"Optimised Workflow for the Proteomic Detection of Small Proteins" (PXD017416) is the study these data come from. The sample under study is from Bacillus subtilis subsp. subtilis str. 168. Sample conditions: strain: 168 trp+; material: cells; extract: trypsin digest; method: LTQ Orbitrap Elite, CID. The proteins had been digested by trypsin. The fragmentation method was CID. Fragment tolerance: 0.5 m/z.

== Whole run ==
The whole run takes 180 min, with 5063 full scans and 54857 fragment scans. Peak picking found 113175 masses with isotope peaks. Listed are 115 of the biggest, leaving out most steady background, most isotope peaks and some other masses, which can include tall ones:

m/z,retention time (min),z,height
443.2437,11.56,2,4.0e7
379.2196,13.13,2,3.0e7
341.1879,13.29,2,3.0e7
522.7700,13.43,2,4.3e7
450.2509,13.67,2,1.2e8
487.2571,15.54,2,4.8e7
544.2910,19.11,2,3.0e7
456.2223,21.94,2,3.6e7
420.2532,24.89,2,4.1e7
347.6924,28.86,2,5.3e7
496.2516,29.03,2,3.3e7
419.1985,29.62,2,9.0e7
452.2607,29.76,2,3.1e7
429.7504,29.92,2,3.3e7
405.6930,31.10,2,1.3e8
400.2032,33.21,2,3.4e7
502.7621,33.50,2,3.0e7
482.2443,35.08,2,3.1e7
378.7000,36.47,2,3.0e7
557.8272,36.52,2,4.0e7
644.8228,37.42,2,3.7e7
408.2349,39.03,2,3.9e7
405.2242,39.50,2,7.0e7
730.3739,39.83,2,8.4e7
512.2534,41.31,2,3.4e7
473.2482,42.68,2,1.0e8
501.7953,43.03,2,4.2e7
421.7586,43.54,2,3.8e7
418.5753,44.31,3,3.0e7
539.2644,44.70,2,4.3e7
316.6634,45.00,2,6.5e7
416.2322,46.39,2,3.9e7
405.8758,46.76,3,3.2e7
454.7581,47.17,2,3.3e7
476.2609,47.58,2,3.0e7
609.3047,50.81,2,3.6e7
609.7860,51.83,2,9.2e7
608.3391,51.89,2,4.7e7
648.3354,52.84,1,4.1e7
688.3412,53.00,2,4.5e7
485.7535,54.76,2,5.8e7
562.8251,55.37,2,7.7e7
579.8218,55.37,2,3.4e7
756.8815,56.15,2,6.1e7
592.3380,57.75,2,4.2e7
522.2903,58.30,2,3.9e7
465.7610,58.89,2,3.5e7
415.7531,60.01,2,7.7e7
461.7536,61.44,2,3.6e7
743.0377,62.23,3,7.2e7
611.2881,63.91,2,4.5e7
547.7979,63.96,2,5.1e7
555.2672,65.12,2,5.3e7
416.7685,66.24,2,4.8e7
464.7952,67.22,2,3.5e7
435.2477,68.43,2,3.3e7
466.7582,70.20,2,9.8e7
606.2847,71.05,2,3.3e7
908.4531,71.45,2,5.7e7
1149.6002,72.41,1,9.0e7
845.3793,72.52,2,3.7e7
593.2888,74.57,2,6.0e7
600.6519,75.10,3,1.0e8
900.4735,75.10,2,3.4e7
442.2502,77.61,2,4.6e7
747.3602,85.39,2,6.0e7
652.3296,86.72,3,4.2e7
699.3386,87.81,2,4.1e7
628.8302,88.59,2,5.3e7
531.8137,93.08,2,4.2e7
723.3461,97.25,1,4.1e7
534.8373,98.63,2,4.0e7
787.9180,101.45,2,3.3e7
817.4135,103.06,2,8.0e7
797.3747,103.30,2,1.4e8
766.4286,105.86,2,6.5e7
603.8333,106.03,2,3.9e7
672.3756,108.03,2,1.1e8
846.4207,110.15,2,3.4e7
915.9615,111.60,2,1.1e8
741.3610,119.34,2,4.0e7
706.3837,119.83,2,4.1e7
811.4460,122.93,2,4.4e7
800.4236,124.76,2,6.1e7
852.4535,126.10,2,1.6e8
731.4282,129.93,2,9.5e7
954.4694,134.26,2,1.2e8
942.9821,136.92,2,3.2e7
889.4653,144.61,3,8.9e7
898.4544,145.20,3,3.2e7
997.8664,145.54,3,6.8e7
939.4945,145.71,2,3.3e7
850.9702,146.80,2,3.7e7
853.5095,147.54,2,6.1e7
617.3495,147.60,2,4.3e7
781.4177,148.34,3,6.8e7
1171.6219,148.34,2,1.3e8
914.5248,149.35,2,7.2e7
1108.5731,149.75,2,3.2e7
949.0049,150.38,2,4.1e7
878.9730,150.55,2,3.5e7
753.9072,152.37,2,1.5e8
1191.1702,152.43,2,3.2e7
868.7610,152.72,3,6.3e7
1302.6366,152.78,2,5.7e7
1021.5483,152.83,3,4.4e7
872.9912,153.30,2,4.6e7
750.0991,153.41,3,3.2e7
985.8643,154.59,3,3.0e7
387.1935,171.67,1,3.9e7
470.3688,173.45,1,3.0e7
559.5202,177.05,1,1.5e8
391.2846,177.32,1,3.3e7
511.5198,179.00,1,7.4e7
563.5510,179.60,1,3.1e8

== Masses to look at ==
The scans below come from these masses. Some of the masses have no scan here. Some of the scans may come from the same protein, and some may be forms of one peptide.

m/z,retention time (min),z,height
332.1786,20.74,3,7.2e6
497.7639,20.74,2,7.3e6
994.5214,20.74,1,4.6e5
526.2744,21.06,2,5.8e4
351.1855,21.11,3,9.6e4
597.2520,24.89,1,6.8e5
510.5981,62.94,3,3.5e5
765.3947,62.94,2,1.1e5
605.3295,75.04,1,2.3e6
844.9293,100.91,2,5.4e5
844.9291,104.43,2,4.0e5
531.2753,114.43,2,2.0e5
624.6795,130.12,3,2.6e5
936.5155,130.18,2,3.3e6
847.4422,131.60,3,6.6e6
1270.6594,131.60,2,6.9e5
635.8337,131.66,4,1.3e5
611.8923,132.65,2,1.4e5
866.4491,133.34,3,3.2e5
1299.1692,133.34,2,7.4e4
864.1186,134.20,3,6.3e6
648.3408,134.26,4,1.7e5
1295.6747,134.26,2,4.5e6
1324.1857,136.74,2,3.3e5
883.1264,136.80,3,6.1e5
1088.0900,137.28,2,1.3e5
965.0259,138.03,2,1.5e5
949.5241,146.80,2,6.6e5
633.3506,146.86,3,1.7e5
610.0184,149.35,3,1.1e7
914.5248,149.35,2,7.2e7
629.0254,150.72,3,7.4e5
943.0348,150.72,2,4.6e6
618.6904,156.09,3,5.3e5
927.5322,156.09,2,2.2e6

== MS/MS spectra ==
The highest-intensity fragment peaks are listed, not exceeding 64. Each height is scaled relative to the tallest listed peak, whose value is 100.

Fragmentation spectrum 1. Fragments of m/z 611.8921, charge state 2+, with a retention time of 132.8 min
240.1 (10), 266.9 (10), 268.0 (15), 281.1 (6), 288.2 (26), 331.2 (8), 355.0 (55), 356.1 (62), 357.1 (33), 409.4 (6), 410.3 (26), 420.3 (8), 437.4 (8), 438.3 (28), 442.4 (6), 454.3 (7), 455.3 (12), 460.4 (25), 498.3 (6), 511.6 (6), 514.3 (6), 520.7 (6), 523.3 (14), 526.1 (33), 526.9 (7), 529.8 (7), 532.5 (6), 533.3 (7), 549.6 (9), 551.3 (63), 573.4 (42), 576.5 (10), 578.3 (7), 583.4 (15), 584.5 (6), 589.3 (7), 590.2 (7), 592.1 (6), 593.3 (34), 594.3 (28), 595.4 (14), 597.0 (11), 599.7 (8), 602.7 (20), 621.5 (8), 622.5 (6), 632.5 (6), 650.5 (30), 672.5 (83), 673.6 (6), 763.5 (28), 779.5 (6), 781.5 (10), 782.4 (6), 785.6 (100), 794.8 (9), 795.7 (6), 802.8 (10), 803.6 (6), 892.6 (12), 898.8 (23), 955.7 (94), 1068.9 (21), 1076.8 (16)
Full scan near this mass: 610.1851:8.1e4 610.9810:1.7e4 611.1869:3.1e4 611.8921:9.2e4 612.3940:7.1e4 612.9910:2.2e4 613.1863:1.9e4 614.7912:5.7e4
Call: GPIGLLVIEALK, probability 0.99
Peak assignments: 785.6 y7; 955.7 y9; 672.5 y6; 551.3 b6; 573.4 y5; 526.1 y10-H2O(2+); 650.5 b7; 763.5 b8; 438.3 b5; 410.3 a5; 460.4 y4; 898.8 y8; 1068.9 y10; 1076.8 b11; 583.4 y11(2+); 892.6 b9; 240.1 a3; 420.3 b5-H2O; 331.2 y3; 533.3 b6-H2O; 632.5 b7-H2O; 673.6 y6+i; 442.4 y4-H2O

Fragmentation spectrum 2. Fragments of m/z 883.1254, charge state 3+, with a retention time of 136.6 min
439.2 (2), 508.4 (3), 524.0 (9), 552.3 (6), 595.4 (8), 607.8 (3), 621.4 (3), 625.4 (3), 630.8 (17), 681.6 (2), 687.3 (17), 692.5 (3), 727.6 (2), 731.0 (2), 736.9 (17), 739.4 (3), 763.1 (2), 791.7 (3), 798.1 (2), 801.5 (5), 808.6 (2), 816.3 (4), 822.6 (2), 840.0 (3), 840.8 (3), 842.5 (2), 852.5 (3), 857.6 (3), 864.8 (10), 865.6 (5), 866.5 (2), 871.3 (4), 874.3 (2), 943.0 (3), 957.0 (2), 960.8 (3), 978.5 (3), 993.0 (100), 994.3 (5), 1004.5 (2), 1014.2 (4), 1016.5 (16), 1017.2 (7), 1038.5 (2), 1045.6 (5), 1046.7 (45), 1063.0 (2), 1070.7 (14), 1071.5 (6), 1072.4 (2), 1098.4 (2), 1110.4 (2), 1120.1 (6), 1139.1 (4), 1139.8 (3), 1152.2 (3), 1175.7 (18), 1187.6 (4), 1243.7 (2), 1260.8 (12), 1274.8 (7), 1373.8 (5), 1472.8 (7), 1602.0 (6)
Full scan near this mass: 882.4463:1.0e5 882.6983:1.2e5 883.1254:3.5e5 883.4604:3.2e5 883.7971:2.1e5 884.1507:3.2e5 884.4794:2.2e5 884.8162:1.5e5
Call: (+57.02)-LPDELSYEQGALVEPSAVALYAVR, probability 0.30
Peak assignments: 1046.7 y10; 1175.7 y11; 736.9 b13(2+); 687.3 b12(2+); 630.8 b11(2+); 1070.7 b20(2+); 1260.8 b11; 524.0 y10(2+); 595.4 b10(2+); 1472.8 b13; 1274.8 y12; 1602.0 b14; 1373.8 b12; 801.5 b14(2+); 1014.2 b19(2+); 1187.6 b22(2+); 791.7 y7; 1152.2 b21(2+); 508.4 y4; 978.5 b18(2+); 625.4 b5; 621.4 y5; 857.6 b7-H2O; 692.5 y6; 1004.5 b8; 1243.7 b11-NH3

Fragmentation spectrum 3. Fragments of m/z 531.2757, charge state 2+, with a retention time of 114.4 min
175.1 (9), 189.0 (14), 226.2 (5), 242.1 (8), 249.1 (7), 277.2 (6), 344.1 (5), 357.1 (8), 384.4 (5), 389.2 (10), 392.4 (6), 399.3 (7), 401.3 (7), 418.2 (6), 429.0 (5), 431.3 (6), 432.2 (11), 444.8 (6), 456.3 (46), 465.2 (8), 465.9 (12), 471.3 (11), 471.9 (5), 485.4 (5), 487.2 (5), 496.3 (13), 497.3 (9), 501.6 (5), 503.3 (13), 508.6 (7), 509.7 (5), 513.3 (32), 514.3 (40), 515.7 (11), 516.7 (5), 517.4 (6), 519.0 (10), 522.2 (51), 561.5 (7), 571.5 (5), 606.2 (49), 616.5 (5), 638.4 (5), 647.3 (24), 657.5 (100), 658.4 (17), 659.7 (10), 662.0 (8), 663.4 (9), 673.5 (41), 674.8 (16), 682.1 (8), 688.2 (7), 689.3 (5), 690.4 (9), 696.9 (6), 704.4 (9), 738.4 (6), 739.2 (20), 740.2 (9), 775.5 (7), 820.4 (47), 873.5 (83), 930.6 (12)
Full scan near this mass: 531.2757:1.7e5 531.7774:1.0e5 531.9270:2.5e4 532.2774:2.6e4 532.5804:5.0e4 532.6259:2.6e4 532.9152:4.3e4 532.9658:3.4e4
Call: AAVFGC(+57.02)GPIGL, probability 0.99
Peak assignments: 873.5 b9; 522.2 prec-H2O(2+); 606.2 b6; 820.4 y8; 456.3 y5; 673.5 y7; 930.6 b10; 389.2 b4; 663.4 b7; 242.1 b3; 399.3 y4; 418.2 a5

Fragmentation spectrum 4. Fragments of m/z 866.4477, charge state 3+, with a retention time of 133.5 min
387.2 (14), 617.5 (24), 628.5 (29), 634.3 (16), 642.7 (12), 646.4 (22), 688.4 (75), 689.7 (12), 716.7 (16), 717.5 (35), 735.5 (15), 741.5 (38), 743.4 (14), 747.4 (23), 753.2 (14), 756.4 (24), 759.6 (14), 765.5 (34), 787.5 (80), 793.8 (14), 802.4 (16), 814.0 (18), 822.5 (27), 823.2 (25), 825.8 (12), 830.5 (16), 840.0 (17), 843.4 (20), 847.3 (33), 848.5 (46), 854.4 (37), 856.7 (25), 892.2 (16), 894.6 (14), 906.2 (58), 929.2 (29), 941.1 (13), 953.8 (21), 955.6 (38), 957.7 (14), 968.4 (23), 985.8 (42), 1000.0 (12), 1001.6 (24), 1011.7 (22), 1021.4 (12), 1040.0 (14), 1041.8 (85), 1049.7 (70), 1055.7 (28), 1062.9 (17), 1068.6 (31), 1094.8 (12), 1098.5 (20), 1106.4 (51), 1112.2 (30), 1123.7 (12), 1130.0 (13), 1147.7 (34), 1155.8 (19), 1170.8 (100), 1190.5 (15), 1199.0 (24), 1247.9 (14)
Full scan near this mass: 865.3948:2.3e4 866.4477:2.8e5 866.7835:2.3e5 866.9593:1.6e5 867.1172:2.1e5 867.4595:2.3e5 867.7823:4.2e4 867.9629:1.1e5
Call: (+57.02)-AEELGAIIVDPSKTDDVVAEIAER, probability 0.60; alternatively AE(+57.02)ELGAIIVDPSKTDDVVAEIAER, probability 0.05
Peak assignments for the first candidate: 1170.8 y22(2+); 787.5 y7; 688.4 y6; 1049.7 y20(2+); 906.2 b17(2+); 1106.4 y21(2+); 985.8 y18(2+); 741.5 b7 or b14(2+); 955.6 b18(2+); 854.4 b8; 765.5 y14(2+); 1147.7 b22(2+); 1068.6 b10; 1112.2 b21(2+); 929.2 y17(2+); 628.5 b6; 1055.7 b20(2+); 823.2 y15(2+); 856.7 b16(2+); 1001.6 y9; 617.5 y5; 953.8 b9; 387.2 b3; 1021.4 y19(2+)

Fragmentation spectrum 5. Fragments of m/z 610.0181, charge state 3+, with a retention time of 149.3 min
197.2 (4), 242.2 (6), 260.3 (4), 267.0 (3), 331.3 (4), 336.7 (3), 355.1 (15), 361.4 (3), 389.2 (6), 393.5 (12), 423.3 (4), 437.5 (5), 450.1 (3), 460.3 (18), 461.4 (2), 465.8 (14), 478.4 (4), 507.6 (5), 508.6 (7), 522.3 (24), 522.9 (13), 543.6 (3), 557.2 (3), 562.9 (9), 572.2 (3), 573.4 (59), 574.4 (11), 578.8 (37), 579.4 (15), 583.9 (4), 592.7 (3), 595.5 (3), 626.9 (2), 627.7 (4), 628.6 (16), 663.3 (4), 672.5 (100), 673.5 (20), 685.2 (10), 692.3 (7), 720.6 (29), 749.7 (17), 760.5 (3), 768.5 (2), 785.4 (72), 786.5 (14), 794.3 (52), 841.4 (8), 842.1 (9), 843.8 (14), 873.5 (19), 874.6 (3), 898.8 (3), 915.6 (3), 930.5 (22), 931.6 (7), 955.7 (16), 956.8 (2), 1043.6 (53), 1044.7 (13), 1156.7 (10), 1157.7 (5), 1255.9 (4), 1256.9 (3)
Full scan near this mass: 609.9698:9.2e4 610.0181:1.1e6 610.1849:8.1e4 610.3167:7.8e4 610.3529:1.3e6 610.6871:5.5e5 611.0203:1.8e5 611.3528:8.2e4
Against scan 1, the neutral mass is about 605.26 Da heavier. Recurring here: that scan's y3, y4, y5, y6, y8 and y9. Moved by the same mass: that scan's b5 to 1043.6 (b11 here), b6 to 1156.7 (b12 here).
Call: AAVFGC(+57.02)GPIGLLVIEALK, probability 0.99
Peak assignments: 672.5 y6; 573.4 y5; 1043.6 b11; 794.3 y15(2+); 578.8 b12(2+); 720.6 y14(2+); 522.3 b11(2+); 930.5 b10; 673.5 y6+i; 873.5 b9; 460.3 y4; 749.7 b15(2+); 628.6 b13(2+); 955.7 y9; 843.8 y16(2+); 465.8 b10(2+); 1044.7 b11+i; 393.5 y7(2+); 574.4 y5+i; 1156.7 b12; 685.2 b14(2+); 931.6 b10+i; 692.3 y13(2+); 389.2 b4; 1157.7 b12+i; 437.5 b9(2+); 663.3 b7; 331.3 y3; 478.4 y9(2+); 260.3 y2; 874.6 b9+i; 898.8 y8; 760.5 b8; 450.1 y8(2+); 768.5 y7-NH3; 461.4 y4+i; 956.8 y9+i

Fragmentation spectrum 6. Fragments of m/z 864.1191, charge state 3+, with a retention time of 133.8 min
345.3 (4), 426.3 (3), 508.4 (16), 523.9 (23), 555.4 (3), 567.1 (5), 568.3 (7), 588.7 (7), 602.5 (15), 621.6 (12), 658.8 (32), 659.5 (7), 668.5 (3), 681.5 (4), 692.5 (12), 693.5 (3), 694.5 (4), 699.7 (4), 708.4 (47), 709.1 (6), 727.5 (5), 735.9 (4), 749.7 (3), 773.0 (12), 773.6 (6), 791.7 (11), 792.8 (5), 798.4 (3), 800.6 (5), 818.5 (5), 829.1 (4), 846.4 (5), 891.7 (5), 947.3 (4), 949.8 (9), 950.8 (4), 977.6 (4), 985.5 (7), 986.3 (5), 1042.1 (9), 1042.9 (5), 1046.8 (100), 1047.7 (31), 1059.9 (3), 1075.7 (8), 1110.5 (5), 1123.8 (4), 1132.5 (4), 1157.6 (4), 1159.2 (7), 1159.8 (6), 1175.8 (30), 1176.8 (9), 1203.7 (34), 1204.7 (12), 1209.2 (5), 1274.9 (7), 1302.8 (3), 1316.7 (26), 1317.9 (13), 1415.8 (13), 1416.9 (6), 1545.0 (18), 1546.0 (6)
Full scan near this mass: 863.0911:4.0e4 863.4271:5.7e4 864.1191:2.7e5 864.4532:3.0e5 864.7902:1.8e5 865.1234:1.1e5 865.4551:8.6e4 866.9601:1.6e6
Call: LPDELSYEQGALVEPSAVALYAVR, probability 0.99
Peak assignments: 1046.8 y10; 708.4 b13(2+); 1203.7 b11; 658.8 b12(2+); 1047.7 y10+i; 1175.8 y11; 1316.7 b12; 523.9 y10(2+); 1545.0 b14; 508.4 y4; 602.5 b11(2+); 1317.9 b12+i; 1415.8 b13; 1204.7 b11+i; 692.5 y6; 621.6 y5; 773.0 b14(2+); 791.7 y7; 1042.1 b20(2+); 949.8 y9; 1176.8 y11+i; 1075.7 b9; 588.7 y11(2+); 568.3 b5; 1274.9 y12; 1159.2 b22(2+); 1546.0 b14+i; 1416.9 b13+i; 891.7 b17-H2O(2+); 818.5 b7; 792.8 y7+i; 800.6 b7-H2O; 1132.5 b10; 1123.8 b21(2+); 345.3 y3; 694.5 y13(2+); 699.7 b13-H2O(2+); 950.8 y9+i; 693.5 y6+i

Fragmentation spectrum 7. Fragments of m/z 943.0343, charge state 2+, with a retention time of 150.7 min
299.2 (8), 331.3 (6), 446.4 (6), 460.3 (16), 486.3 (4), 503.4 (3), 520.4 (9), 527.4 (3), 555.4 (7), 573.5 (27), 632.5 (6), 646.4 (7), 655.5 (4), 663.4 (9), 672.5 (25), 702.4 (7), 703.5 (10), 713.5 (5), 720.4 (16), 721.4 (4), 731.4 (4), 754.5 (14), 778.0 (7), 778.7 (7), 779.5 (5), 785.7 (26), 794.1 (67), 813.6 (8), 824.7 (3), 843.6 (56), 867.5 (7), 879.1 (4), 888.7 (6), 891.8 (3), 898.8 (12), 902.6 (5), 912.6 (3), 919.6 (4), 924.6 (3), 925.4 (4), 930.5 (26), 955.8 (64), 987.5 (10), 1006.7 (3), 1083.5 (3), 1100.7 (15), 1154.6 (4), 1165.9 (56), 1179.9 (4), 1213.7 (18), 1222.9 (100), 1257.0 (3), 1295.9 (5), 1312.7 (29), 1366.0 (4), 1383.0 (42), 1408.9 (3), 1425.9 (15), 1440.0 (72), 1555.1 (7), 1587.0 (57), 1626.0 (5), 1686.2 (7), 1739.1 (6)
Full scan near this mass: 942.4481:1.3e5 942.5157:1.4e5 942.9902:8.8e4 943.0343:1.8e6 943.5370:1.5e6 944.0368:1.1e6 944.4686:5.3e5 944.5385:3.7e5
Call: (+57.02)-AAVFGC(+57.02)GPIGLLVIEALK, probability 0.40
Peak assignments: 1222.9 y12; 1440.0 y14; 794.1 y15(2+); 955.8 y9; 1587.0 y15; 843.6 y16(2+); 1165.9 y11; 1383.0 y13; 1312.7 b13; 573.5 y5; 785.7 y7; 930.5 b9; 672.5 y6; 1213.7 b12; 460.3 y4; 720.4 b7; 1100.7 b11; 1425.9 b14; 898.8 y8; 987.5 b10; 663.4 b6; 299.2 b3; 1555.1 b15; 702.4 b7-H2O; 555.4 y5-H2O; 331.3 y3; 446.4 b4; 902.6 a9; 1626.0 b16; 879.1 y17(2+); 486.3 b5-NH3; 655.5 y6-NH3; 1366.0 y13-NH3; 721.4 b7+i; 503.4 b5; 912.6 b9-H2O; 1408.9 b14-NH3

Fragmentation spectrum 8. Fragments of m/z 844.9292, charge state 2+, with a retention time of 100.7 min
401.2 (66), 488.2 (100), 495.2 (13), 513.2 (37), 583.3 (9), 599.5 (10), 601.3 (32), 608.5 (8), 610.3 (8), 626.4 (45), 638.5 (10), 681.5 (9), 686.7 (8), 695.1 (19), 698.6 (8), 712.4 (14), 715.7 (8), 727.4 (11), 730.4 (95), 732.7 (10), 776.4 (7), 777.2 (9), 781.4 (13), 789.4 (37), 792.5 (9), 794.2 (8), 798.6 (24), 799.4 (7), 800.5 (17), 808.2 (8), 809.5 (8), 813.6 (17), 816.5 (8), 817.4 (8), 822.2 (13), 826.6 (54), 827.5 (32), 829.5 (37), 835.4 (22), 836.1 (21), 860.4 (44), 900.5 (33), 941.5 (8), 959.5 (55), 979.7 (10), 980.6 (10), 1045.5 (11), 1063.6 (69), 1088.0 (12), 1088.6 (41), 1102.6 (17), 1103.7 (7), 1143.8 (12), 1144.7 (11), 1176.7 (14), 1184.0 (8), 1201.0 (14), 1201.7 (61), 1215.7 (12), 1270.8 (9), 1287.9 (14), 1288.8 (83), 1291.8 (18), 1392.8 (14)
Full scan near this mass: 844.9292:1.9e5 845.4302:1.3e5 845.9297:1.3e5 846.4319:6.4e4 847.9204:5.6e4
Call: (+26.02)-AAGATDIYAVELSPER, probability 0.90
Peak assignments: 488.2 y4; 730.4 y6; 1288.8 b13; 1063.6 y9; 401.2 y3; 1201.7 b12; 959.5 b10; 626.4 b7; 860.4 b9; 1088.6 b11; 513.2 b6; 789.4 b8; 829.5 y7; 900.5 y8; 601.3 y5; 836.1 prec-H2O(2+); 1291.8 y11; 1392.8 y12; 712.4 y6-H2O; 1176.7 y10; 495.2 b6-H2O; 1045.5 y9-H2O; 732.7 y13(2+); 583.3 y5-H2O; 1270.8 b13-H2O; 608.5 b7-H2O; 941.5 b10-H2O

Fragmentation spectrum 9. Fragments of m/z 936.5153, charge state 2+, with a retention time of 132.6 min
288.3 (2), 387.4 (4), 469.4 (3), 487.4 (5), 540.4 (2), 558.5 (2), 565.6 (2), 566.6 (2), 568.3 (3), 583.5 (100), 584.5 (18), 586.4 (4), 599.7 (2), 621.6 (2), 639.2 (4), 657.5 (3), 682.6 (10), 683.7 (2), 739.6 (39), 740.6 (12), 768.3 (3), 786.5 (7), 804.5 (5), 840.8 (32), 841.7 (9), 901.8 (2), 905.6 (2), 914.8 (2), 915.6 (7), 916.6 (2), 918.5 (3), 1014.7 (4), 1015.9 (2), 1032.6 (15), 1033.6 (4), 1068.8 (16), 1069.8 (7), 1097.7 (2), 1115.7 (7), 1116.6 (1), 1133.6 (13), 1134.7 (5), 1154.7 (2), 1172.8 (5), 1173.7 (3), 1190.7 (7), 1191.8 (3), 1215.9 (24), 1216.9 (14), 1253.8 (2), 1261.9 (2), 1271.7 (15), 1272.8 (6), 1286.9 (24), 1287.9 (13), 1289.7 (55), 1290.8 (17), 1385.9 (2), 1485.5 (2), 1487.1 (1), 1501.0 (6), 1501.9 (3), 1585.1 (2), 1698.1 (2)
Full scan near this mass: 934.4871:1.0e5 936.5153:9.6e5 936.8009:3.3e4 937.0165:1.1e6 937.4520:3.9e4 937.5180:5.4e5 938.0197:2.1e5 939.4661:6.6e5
Call: TGGGVDVAFEVTGVPVVLR, probability 0.99
Peak assignments: 583.5 y5; 1289.7 b14; 739.6 y7; 840.8 y8; 1215.9 y11; 1286.9 y12; 584.5 y5+i; 1290.8 b14+i; 1068.8 y10; 1271.7 b14-H2O; 1032.6 b11; 1216.9 y11+i; 1133.6 b12; 1287.9 y12+i; 740.6 y7+i; 682.6 y6; 841.7 y8+i; 915.6 b10-H2O; 786.5 b9-H2O; 1190.7 b13; 1069.8 y10+i; 1115.7 b12-H2O; 1501.0 y14; 804.5 b9; 1172.8 b13-H2O; 1134.7 b12+i; 487.4 b6; 1033.6 b11+i; 387.4 y3; 1014.7 b11-H2O; 586.4 b7; 568.3 b7-H2O; 469.4 b6-H2O; 1191.8 b13+i; 1173.7 b13-H2O+i; 657.5 b8; 1501.9 y14+i; 905.6 a10; 1585.1 b17; 683.7 y6+i; 1698.1 b18; 566.6 y5-NH3; 1015.9 b11-H2O+i; 565.6 y5-H2O; 288.3 y2

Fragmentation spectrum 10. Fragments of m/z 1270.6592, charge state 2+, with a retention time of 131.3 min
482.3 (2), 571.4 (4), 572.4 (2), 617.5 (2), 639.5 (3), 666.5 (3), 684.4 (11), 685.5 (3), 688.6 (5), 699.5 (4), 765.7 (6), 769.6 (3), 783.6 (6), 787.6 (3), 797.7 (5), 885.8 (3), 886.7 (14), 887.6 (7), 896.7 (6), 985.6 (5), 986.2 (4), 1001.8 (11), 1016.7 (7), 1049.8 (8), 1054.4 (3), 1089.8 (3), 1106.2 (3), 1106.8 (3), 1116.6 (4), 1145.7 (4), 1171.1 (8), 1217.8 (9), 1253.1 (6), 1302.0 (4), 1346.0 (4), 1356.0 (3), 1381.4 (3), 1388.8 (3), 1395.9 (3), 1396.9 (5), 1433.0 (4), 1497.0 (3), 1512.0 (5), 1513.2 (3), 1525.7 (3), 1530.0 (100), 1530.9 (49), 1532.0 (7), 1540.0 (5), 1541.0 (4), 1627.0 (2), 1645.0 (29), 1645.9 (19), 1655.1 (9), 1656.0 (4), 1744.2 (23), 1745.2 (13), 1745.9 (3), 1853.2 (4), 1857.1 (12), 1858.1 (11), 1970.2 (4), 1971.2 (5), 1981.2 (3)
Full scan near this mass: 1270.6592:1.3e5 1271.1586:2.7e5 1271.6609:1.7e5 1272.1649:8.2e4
Call: AEELGAIIVDPSKTDDVVAEIAER, probability 0.99
Peak assignments: 1530.0 y14; 1530.9 y14+i; 1645.0 y15; 1744.2 y16; 1645.9 y15+i; 886.7 y8; 1745.2 y16+i; 1857.1 y17; 1858.1 y17+i; 1001.8 y9; 684.4 b7; 1655.1 b16; 1217.8 y11; 1049.8 y20(2+); 887.6 y8+i; 765.7 y14(2+); 896.7 b9; 1971.2 y18+i; 1540.0 b15; 688.6 y6; 797.7 b8; 1396.9 a14; 1656.0 b16+i; 1433.0 y13; 1116.6 y10; 1541.0 b15+i; 571.4 b6; 1970.2 y18; 1346.0 y12; 1853.2 b18; 666.5 b7-H2O; 685.5 b7+i; 787.6 y7; 482.3 b5-H2O; 617.5 y5

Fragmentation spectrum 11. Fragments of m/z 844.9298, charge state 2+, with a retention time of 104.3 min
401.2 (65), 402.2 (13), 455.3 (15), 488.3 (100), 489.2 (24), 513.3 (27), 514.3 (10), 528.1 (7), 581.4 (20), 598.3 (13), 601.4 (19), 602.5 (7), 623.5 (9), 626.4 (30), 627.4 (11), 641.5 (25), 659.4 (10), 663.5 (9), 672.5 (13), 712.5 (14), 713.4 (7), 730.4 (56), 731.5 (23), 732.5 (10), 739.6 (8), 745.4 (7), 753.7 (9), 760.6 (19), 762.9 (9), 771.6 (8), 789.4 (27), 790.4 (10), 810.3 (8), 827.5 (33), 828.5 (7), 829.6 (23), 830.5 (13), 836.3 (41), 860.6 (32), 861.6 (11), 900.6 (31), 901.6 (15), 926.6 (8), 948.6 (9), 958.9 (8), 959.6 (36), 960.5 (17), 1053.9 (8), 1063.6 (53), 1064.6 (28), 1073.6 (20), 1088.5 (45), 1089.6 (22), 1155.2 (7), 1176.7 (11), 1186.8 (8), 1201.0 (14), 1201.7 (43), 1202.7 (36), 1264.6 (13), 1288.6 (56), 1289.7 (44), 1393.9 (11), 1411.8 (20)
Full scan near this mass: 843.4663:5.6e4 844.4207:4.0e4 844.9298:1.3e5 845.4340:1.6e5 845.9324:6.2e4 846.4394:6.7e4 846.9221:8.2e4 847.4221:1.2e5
Same precursor as scan 8, but 4 min later. The peaks in common include scan 8's y3, y4, y5, y6, y7, y8, y9 and y10.
Call: (+26.02)-AAGATDIYAVELSPER, probability 0.90
Peak assignments: 488.3 y4; 401.2 y3; 730.4 y6; 1288.6 b13; 1063.6 y9; 1088.5 b11; 1289.7 b13+i; 1201.7 b12; 836.3 prec-H2O(2+); 959.6 b10; 1202.7 b12+i; 860.6 b9; 900.6 y8; 626.4 b7; 1064.6 y9+i; 513.3 b6; 789.4 b8; 489.2 y4+i; 829.6 y7; 731.5 y6+i; 1089.6 b11+i; 601.4 y5; 960.5 b10+i; 901.6 y8+i; 712.5 y6-H2O; 402.2 y3+i; 598.3 a7; 830.5 y7+i; 861.6 b9+i; 627.4 b7+i; 1176.7 y10; 514.3 b6+i; 790.4 b8+i; 771.6 b8-H2O; 602.5 y5+i

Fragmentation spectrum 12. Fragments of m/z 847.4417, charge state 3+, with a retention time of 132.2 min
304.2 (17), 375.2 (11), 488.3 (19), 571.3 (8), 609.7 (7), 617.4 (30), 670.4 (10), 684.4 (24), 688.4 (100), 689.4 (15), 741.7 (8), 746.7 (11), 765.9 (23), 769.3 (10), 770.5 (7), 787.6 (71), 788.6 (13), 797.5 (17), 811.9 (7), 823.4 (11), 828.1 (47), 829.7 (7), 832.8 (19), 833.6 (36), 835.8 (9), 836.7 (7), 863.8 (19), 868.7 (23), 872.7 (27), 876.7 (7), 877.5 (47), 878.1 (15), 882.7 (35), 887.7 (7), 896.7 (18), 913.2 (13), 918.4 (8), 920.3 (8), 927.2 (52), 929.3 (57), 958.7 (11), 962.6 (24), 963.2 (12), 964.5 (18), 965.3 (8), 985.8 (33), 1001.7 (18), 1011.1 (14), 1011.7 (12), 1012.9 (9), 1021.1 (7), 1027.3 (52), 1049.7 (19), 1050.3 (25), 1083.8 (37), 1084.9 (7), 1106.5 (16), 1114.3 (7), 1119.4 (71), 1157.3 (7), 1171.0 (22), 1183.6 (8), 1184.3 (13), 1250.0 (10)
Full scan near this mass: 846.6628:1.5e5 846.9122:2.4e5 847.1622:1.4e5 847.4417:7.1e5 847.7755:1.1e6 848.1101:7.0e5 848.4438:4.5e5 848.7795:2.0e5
Same neutral mass as scan 10, at another charge. Shared peaks include scan 10's b8, b9, y5, y6, y7, y9, y14(2+) and y20(2+).
Call: AEELGAIIVDPSKTDDVVAEIAER, probability 0.99
Peak assignments: 688.4 y6; 1119.4 b22(2+); 787.6 y7; 929.3 y17(2+); 1027.3 b20(2+); 927.2 b18(2+); 828.1 b16(2+); 877.5 b17(2+); 1083.8 b21(2+); 985.8 y18(2+); 617.4 y5; 872.7 y16(2+); 962.6 b19(2+); 684.4 b7; 765.9 y14(2+); 1171.0 y22(2+); 1049.7 y20(2+); 488.3 y4; 1001.7 y9; 896.7 b9; 304.2 y2; 797.5 b8; 1106.5 y21(2+); 689.4 y6+i; 788.6 y7+i; 1011.7 b10; 375.2 y3; 670.4 y6-H2O; 1012.9 b10+i; 1183.6 b23(2+); 571.3 b6; 1021.1 y19(2+)

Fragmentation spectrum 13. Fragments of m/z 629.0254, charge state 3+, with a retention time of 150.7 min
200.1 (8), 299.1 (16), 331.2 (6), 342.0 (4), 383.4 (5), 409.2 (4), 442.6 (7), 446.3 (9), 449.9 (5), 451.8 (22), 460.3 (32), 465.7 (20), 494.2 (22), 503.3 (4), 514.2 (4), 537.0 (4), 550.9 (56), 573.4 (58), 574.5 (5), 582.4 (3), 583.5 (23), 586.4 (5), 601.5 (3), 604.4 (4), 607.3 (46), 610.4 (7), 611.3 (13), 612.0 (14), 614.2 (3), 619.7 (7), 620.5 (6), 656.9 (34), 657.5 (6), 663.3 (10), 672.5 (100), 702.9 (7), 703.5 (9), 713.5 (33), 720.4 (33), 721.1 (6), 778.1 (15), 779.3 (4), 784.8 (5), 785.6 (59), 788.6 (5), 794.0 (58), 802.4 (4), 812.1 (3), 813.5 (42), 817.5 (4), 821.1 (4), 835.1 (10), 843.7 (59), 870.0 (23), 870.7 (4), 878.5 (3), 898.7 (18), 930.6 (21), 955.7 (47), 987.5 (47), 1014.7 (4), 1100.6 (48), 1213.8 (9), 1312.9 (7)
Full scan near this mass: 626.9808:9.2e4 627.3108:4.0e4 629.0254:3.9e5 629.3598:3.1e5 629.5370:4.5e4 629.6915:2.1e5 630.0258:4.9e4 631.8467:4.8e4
Against scan 5, this peptide measures about 57.02 Da heavier. Recurring here: that scan's y4, y5, y6, y8, y8(2+), y9, y15(2+) and y16(2+). Moved by the same mass, divided by the ion's charge: scan 5's b4 to 446.3, b7 to 720.4, b8 to 817.5, b9 to 930.6, b9(2+) to 465.7.
Call: (+57.02)-AAVFGC(+57.02)GPIGLLVIEALK, probability 0.85
Peak assignments: 672.5 y6; 843.7 y16(2+); 785.6 y7; 573.4 y5; 794.0 y15(2+); 550.9 b11(2+); 1100.6 b11; 955.7 y9; 987.5 b10; 607.3 b12(2+); 813.5 b16(2+); 656.9 b13(2+); 720.4 b7; 713.5 b14(2+); 460.3 y4; 870.0 b17(2+); 583.5 y11(2+); 494.2 b10(2+); 930.6 b9; 465.7 b9(2+); 898.7 y8; 299.1 b3; 778.1 b15(2+); 612.0 y12(2+); 663.3 b6; 1213.8 b12; 446.3 b4; 200.1 b2; 1312.9 b13; 331.2 y3; 449.9 y8(2+); 503.3 b5; 817.5 b8

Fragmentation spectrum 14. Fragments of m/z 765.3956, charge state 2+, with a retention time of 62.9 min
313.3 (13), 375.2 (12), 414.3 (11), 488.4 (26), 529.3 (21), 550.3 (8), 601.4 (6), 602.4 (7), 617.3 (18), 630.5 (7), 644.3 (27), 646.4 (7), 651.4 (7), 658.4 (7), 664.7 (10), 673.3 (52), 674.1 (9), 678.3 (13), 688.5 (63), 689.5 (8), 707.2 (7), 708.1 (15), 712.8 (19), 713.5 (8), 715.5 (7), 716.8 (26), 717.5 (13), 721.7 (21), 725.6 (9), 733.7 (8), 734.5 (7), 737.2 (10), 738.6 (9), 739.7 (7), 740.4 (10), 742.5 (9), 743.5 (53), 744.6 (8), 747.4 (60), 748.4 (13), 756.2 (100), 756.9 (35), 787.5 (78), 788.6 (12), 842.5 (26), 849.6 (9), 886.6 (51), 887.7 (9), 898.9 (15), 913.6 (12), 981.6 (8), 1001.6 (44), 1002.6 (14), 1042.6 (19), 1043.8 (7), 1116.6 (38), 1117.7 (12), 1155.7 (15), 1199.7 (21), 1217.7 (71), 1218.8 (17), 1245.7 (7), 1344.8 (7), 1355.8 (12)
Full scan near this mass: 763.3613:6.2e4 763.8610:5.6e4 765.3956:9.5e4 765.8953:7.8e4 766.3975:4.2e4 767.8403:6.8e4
Compared with scan 12, this peptide measures about 1010.53 Da lighter. Shared peaks include scan 12's y3, y4, y5, y6, y7 and y9.
Call: PSKTDDVVAEIAER, probability 0.99
Peak assignments: 756.2 prec-H2O(2+); 787.5 y7; 1217.7 y11; 688.5 y6; 743.5 b7; 673.3 y12(2+); 886.6 y8; 1001.6 y9; 1116.6 y10; 644.3 b6; 842.5 b8; 488.4 y4; 529.3 b5; 1199.7 y11-H2O; 1042.6 b10; 617.3 y5; 1218.8 y11+i; 708.1 y13-H2O(2+); 1155.7 b11; 1002.6 y9+i; 313.3 b3; 788.6 y7+i; 375.2 y3; 1117.7 y10+i; 1355.8 b13; 913.6 b9; 414.3 b4; 887.7 y8+i; 744.6 b7+i; 689.5 y6+i; 1043.8 b10+i; 715.5 a7

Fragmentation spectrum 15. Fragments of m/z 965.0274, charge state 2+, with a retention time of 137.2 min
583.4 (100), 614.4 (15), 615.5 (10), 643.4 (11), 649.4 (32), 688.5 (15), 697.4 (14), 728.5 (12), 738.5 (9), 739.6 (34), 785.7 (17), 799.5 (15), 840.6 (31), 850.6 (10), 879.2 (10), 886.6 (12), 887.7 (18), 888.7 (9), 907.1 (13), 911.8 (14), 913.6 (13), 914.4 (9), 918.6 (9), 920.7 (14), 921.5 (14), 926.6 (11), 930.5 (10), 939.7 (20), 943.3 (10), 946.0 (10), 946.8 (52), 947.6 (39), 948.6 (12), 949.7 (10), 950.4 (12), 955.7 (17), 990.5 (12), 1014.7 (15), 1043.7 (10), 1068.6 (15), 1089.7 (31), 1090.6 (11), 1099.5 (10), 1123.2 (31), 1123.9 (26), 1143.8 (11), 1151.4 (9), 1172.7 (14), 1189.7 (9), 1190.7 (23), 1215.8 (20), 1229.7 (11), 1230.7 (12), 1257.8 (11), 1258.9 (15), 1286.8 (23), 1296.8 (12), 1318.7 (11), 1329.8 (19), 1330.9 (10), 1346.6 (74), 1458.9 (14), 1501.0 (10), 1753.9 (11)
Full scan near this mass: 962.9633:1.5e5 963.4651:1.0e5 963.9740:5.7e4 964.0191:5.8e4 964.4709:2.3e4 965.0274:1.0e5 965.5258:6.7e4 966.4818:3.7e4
Call: (+57.02)-TGGGVDVAFEVTGVPVVLR, probability 0.35
Peak assignments: 583.4 y5; 1346.6 b14; 739.6 y7; 840.6 y8; 1089.7 b11; 1190.7 b12; 1286.8 y12; 1215.8 y11; 939.7 y9; 1068.6 y10; 1172.7 b12-H2O; 990.5 b10; 1090.6 b11+i; 643.4 b7; 1229.7 b13-H2O; 1501.0 y14

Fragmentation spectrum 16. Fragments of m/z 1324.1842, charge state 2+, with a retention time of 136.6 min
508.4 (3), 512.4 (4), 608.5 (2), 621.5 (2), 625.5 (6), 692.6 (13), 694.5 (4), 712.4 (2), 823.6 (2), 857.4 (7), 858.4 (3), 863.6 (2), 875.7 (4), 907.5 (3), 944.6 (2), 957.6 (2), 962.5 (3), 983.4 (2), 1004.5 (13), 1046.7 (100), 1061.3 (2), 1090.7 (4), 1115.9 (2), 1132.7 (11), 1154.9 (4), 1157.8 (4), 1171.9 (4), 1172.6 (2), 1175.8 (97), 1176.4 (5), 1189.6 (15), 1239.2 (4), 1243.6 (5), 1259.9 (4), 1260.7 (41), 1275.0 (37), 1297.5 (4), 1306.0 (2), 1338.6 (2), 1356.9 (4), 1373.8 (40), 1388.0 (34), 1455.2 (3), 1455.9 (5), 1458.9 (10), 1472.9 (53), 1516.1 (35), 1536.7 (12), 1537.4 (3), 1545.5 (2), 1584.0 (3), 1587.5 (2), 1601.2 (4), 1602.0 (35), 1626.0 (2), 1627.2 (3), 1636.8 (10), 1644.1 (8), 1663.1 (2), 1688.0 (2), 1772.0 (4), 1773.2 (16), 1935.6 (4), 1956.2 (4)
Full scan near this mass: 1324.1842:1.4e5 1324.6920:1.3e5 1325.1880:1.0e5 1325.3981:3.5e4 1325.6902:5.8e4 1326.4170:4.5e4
Relative to scan 6, this peptide measures about 57.02 Da heavier. Recurring here: scan 6's y4, y5, y6, y10, y11 and y12. Shifted by that mass: that scan's b5 to 625.5, b7 to 875.7, b9 to 1132.7, b10 to 1189.6, b11 to 1260.7.
Call: (+57.02)-LPDELSYEQGALVEPSAVALYAVR, probability 0.90
Peak assignments: 1046.7 y10; 1175.8 y11; 1472.9 b13; 1260.7 b11; 1373.8 b12; 1275.0 y12; 1602.0 b14; 1516.1 y15; 1388.0 y13; 1773.2 y17; 1189.6 b10; 1004.5 b8; 692.6 y6; 1132.7 b9; 1458.9 y14; 1644.1 y16; 857.4 b7-H2O; 625.5 b5; 1243.6 b11-NH3; 1455.9 b13-NH3; 875.7 b7; 1956.2 b18; 1157.8 y11-H2O; 1239.2 y23(2+); 512.4 b4; 1356.9 b12-NH3; 1627.2 y16-NH3; 1584.0 b14-H2O; 508.4 y4; 858.4 b7-H2O+i; 1172.6 b10-NH3; 1626.0 y16-H2O; 712.4 b6; 621.5 y5

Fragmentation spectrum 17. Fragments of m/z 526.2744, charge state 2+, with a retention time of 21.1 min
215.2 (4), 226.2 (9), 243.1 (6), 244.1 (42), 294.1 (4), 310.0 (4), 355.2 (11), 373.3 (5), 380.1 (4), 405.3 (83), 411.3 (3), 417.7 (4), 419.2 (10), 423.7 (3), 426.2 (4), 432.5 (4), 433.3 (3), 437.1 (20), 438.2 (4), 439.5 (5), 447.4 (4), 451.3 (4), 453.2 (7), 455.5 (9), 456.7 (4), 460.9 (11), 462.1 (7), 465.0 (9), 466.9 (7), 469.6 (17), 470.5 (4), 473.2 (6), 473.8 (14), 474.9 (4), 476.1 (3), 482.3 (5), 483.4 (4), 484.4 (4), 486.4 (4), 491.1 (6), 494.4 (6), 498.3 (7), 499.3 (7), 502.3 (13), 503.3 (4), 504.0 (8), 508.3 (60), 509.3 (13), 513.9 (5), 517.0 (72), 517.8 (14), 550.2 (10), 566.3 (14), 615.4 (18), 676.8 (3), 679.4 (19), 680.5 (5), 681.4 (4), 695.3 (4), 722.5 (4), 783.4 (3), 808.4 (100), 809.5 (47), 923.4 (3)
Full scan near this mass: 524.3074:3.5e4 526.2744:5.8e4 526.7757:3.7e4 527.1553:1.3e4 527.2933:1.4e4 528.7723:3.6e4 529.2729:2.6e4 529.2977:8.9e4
Call: IEH(+57.02)IEEPK, probability 0.90
Peak assignments: 808.4 b6; 405.3 y6(2+); 517.0 prec-H2O(2+); 809.5 y6; 244.1 y2; 437.1 b3; 679.4 b5; 615.4 y5; 469.6 y7(2+); 502.3 y4; 460.9 y7-H2O(2+); 355.2 y3-H2O; 550.2 b4; 419.2 b3-H2O; 226.2 y2-H2O; 243.1 b2; 680.5 b5+i; 373.3 y3; 215.2 a2; 503.3 y4+i; 438.2 b3+i

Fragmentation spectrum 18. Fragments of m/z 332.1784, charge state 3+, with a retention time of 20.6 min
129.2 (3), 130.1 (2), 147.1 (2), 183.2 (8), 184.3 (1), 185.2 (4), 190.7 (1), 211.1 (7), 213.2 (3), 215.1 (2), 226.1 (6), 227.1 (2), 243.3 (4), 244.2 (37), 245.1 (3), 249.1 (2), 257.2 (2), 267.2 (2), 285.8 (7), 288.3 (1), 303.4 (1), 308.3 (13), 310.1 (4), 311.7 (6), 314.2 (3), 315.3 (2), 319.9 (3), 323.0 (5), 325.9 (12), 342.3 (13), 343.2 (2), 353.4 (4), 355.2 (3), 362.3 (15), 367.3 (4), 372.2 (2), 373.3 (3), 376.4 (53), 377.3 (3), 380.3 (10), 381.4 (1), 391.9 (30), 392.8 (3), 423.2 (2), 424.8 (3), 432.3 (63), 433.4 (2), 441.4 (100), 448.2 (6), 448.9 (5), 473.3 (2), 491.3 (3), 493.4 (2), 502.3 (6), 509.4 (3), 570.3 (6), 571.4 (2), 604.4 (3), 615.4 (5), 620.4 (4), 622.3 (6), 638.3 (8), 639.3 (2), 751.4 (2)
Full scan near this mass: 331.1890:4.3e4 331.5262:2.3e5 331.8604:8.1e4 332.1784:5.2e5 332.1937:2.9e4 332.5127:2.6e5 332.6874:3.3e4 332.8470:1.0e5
Against scan 17, this peptide measures about 57.02 Da lighter. Shared peaks include that scan's y2, y3, y4 and y5. Moved by the same mass, divided by the ion's charge: scan 17's b3 to 380.3, b5 to 622.3, b6 to 751.4, y7(2+) to 441.4.
Call: IEHIEEPK, probability 0.99
Peak assignments: 441.4 y7(2+); 432.3 y7-H2O(2+); 376.4 b6(2+); 244.2 y2; 362.3 b3-H2O; 308.3 y5(2+); 380.3 b3; 311.7 b5(2+); 502.3 y4; 622.3 b5; 615.4 y5; 129.2 y1-H2O; 373.3 y3; 355.2 y3-H2O; 424.8 b7(2+); 751.4 b6; 381.4 b3+i

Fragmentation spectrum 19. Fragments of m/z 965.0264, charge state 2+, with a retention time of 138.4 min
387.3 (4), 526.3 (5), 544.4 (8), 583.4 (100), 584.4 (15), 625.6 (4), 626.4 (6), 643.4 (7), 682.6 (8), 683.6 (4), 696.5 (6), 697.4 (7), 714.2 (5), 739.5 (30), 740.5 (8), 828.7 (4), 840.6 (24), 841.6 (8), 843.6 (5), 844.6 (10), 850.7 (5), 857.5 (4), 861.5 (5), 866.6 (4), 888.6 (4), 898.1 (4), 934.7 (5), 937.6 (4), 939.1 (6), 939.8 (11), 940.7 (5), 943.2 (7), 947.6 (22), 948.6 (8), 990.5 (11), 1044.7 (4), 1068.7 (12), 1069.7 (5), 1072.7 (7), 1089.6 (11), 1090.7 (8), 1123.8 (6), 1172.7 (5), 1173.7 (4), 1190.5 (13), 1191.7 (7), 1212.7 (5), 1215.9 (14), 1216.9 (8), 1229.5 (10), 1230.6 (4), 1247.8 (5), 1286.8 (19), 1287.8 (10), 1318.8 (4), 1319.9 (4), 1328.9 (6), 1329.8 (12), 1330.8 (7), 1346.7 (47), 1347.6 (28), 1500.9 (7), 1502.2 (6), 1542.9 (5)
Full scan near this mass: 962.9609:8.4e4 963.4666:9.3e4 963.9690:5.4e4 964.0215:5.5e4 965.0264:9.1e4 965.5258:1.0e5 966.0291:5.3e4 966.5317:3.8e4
Against scan 9, the neutral mass is about 57.02 Da heavier. The peaks in common include that scan's y5, y6, y7, y8, y10, y11, y12 and y14. Shifted by that mass: scan 9's b6 to 544.4, b7 to 643.4, b9 to 861.5, b11 to 1089.6, b12 to 1190.5.
Call: (+57.02)-TGGGVDVAFEVTGVPVVLR, probability 0.60
Peak assignments: 583.4 y5; 1346.7 b14; 739.5 y7; 1347.6 b14+i; 840.6 y8; 1286.8 y12; 584.4 y5+i; 1215.9 y11; 1190.5 b12; 1068.7 y10; 990.5 b10; 939.8 y9; 1089.6 b11; 1229.5 b13-H2O; 1287.8 y12+i; 1216.9 y11+i; 1090.7 b11+i; 544.4 b6; 740.5 y7+i; 841.6 y8+i; 682.6 y6; 697.4 b8-NH3; 1191.7 b12+i; 643.4 b7; 1500.9 y14; 696.5 b8-H2O; 1328.9 b14-H2O; 1542.9 b16; 940.7 y9+i; 861.5 b9; 1172.7 b12-H2O; 526.3 b6-H2O; 1069.7 y10+i; 843.6 b9-H2O; 1318.8 a14; 387.3 y3; 857.5 y17(2+); 683.6 y6+i; 1230.6 b13-H2O+i; 1173.7 b12-H2O+i

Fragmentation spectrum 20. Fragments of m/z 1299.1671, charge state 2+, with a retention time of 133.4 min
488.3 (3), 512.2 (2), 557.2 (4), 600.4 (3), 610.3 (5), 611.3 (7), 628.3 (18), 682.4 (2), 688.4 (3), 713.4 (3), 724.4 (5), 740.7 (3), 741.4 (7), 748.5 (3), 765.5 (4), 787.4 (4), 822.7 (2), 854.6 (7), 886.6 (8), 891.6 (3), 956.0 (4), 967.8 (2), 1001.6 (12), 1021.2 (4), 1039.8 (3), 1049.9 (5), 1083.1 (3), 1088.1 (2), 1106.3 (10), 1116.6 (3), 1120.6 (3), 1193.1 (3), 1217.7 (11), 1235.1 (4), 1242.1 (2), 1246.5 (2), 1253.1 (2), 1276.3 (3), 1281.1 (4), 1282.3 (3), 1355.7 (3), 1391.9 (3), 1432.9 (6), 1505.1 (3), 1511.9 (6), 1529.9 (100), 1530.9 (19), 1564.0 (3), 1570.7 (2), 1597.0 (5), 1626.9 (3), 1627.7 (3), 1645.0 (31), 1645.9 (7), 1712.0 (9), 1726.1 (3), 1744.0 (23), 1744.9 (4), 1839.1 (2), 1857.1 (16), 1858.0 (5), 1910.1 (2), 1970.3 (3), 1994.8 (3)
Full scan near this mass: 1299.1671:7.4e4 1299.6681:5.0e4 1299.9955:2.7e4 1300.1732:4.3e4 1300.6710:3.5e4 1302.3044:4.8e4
Against scan 10, this peptide measures about 57.02 Da heavier. The peaks in common include scan 10's y11, y13, y14, y14(2+), y15, y16, y17 and y20(2+). Moved by the same mass: that scan's b6 to 628.3, b7 to 741.4, b8 to 854.6, b15 to 1597.0, b16 to 1712.0.
Call: (+57.02)-AEELGAIIVDPSKTDDVVAEIAER, probability 0.85
Peak assignments: 1529.9 y14; 1645.0 y15; 1744.0 y16; 1530.9 y14+i; 628.3 b6; 1857.1 y17; 1001.6 y9; 1217.7 y11; 1106.3 y21(2+); 1712.0 b16; 886.6 y8; 741.4 b7; 854.6 b8; 1645.9 y15+i; 1432.9 y13; 1511.9 y14-H2O; 610.3 b6-H2O; 1858.0 y17+i; 1049.9 y20(2+); 1597.0 b15; 1021.2 y19(2+); 557.2 b5; 765.5 y14(2+); 1744.9 y16+i; 1235.1 y23(2+); 1116.6 y10; 713.4 a7; 488.3 y4; 688.4 y6; 1626.9 y15-H2O; 1910.1 b18; 1839.1 y17-H2O

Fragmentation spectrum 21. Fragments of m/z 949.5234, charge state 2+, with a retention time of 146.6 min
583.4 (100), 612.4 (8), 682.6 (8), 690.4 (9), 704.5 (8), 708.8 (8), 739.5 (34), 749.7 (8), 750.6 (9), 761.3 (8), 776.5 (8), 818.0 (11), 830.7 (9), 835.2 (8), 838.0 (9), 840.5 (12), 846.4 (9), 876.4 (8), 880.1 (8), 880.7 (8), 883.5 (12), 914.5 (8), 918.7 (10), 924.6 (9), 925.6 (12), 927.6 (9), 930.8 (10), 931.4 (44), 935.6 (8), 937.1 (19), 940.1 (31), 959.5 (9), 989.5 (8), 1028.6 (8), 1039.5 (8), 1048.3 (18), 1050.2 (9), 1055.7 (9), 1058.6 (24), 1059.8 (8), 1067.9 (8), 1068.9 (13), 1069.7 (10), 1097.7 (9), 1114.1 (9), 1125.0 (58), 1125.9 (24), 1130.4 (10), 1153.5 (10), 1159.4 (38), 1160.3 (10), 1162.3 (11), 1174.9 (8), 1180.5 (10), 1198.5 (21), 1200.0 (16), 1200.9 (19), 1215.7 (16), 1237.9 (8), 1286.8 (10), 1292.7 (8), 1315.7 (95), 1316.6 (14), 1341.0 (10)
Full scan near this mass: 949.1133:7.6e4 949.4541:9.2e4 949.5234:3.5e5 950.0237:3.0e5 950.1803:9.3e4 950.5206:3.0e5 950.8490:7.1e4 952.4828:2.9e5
Against scan 9, this peptide measures about 26.02 Da heavier. The peaks in common include that scan's y5, y6, y7, y8, y11 and y12. Moved by the same mass: scan 9's b7 to 612.4, b11 to 1058.6, b14 to 1315.7.
Call: (+26.02)-TGGGVDVAFEVTGVPVVLR, probability 0.90
Peak assignments: 583.4 y5; 1315.7 b14; 739.5 y7; 940.1 prec-H2O(2+); 1058.6 b11; 1198.5 b13-H2O; 1215.7 y11; 1316.6 b14+i; 840.5 y8; 1286.8 y12; 959.5 b10; 682.6 y6; 612.4 b7; 1059.8 b11+i

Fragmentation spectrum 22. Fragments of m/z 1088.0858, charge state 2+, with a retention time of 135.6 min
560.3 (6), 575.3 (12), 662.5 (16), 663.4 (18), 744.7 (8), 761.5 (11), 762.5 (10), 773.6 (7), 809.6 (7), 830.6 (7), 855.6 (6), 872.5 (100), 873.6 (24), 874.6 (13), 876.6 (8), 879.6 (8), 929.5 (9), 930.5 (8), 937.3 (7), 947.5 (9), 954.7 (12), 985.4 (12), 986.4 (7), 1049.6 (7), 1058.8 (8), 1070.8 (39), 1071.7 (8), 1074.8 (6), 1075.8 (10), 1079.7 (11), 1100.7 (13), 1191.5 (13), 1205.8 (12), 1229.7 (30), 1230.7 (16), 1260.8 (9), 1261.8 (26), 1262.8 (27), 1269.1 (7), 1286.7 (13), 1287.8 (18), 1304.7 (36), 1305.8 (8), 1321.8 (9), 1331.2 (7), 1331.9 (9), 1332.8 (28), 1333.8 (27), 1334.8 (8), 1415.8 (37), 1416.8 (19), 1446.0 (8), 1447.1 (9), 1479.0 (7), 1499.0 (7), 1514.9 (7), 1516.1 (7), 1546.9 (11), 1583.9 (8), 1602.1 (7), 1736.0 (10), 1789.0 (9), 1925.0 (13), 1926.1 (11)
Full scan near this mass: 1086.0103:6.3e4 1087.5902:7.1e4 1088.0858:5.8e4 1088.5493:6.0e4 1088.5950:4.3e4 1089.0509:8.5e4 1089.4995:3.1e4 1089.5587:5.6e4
Call: unassigned

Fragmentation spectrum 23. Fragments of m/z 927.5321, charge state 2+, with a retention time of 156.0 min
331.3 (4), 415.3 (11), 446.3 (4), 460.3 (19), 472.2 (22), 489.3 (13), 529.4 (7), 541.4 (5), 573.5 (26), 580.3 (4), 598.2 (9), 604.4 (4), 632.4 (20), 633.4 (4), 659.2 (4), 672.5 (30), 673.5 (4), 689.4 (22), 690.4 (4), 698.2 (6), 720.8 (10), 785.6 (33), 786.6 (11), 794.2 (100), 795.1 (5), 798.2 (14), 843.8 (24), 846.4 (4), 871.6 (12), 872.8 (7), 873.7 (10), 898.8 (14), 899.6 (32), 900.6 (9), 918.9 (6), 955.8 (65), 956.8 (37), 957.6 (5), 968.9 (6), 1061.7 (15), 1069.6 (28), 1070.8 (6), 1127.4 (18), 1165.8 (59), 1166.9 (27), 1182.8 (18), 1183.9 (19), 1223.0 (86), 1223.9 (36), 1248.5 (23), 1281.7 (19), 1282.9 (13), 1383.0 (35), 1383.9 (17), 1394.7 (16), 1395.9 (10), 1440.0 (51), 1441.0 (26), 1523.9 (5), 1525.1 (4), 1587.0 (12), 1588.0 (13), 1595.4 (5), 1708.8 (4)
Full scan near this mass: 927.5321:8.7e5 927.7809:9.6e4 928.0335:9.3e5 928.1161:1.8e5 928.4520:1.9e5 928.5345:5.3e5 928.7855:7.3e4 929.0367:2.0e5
Relative to scan 5, the neutral mass is about 26.02 Da heavier. The peaks in common include scan 5's y4, y5, y6, y8, y9, y14(2+), y15(2+) and y16(2+). Shifted by that mass: that scan's b4 to 415.3, b7 to 689.4, b9 to 899.6, b11 to 1069.6, b12 to 1182.8.
Call: (+26.02)-AAVFGC(+57.02)GPIGLLVIEALK, probability 0.90
Peak assignments: 794.2 y15(2+); 1223.0 y12; 955.8 y9; 1165.8 y11; 1440.0 y14; 956.8 y9+i; 1223.9 y12+i; 1383.0 y13; 785.6 y7; 899.6 b9; 672.5 y6; 1069.6 b11; 1166.9 y11+i; 1441.0 y14+i; 573.5 y5; 843.8 y16(2+); 689.4 b7; 472.2 b5; 632.4 b6; 460.3 y4; 1281.7 b13; 1182.8 b12; 1383.9 y13+i; 898.8 y8; 1588.0 y15+i; 871.6 a9; 1587.0 y15; 786.6 y7+i; 415.3 b4; 720.8 y14(2+); 900.6 b9+i; 1523.9 b15; 604.4 a6; 331.3 y3; 690.4 b7+i; 633.4 b6+i; 673.5 y6+i

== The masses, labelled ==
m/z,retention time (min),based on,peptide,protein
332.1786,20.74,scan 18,IEHIEEPK,bdhA
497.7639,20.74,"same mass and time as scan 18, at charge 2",IEHIEEPK,bdhA
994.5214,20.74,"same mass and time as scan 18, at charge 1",IEHIEEPK,bdhA
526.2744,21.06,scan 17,IEH(+57.02)IEEPK,bdhA
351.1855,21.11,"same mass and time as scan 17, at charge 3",IEH(+57.02)IEEPK,bdhA
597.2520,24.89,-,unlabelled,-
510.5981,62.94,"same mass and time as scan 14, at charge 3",PSKTDDVVAEIAER,bdhA
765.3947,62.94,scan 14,PSKTDDVVAEIAER,bdhA
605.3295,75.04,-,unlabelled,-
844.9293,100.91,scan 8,(+26.02)-AAGATDIYAVELSPER,bdhA
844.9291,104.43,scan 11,(+26.02)-AAGATDIYAVELSPER,bdhA
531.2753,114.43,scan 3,AAVFGC(+57.02)GPIGL,bdhA
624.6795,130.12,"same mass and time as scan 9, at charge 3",TGGGVDVAFEVTGVPVVLR,bdhA
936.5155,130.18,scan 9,TGGGVDVAFEVTGVPVVLR,bdhA
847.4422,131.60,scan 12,AEELGAIIVDPSKTDDVVAEIAER,bdhA
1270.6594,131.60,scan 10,AEELGAIIVDPSKTDDVVAEIAER,bdhA
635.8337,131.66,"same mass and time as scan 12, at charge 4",AEELGAIIVDPSKTDDVVAEIAER,bdhA
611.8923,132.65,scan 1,GPIGLLVIEALK,bdhA
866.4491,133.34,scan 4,(+57.02)-AEELGAIIVDPSKTDDVVAEIAER (uncertain),"bdhA, if the peptide is right"
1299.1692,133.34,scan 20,(+57.02)-AEELGAIIVDPSKTDDVVAEIAER,bdhA
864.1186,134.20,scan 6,LPDELSYEQGALVEPSAVALYAVR,bdhA
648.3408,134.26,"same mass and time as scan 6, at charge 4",LPDELSYEQGALVEPSAVALYAVR,bdhA
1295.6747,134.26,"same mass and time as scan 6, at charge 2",LPDELSYEQGALVEPSAVALYAVR,bdhA
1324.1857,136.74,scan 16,(+57.02)-LPDELSYEQGALVEPSAVALYAVR,bdhA
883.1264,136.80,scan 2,(+57.02)-LPDELSYEQGALVEPSAVALYAVR (only a guess),"bdhA, if the peptide is right"
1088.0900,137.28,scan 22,unlabelled,-
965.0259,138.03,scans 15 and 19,(+57.02)-TGGGVDVAFEVTGVPVVLR (uncertain),"bdhA, if the peptide is right"
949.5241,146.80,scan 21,(+26.02)-TGGGVDVAFEVTGVPVVLR,bdhA
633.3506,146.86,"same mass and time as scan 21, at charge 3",(+26.02)-TGGGVDVAFEVTGVPVVLR,bdhA
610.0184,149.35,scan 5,AAVFGC(+57.02)GPIGLLVIEALK,bdhA
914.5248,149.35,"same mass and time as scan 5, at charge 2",AAVFGC(+57.02)GPIGLLVIEALK,bdhA
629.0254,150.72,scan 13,(+57.02)-AAVFGC(+57.02)GPIGLLVIEALK,bdhA
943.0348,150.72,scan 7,(+57.02)-AAVFGC(+57.02)GPIGLLVIEALK (only a guess),"bdhA, if the peptide is right"
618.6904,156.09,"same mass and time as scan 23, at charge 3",(+26.02)-AAVFGC(+57.02)GPIGLLVIEALK,bdhA
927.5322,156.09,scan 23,(+26.02)-AAVFGC(+57.02)GPIGLLVIEALK,bdhA

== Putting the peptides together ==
- Scans 1, 3, 5, 6, 8, 9, 10, 11, 12, 13, 14, 16, 17, 18, 20, 21 and 23: 9 peptides of (R,R)-butanediol dehydrogenase (bdhA, O34788). These scans cover residues 14-21, 139-162, 172-205 and 209-251 of its 346 residues. Scans 2, 4, 7, 15 and 19 may belong here too.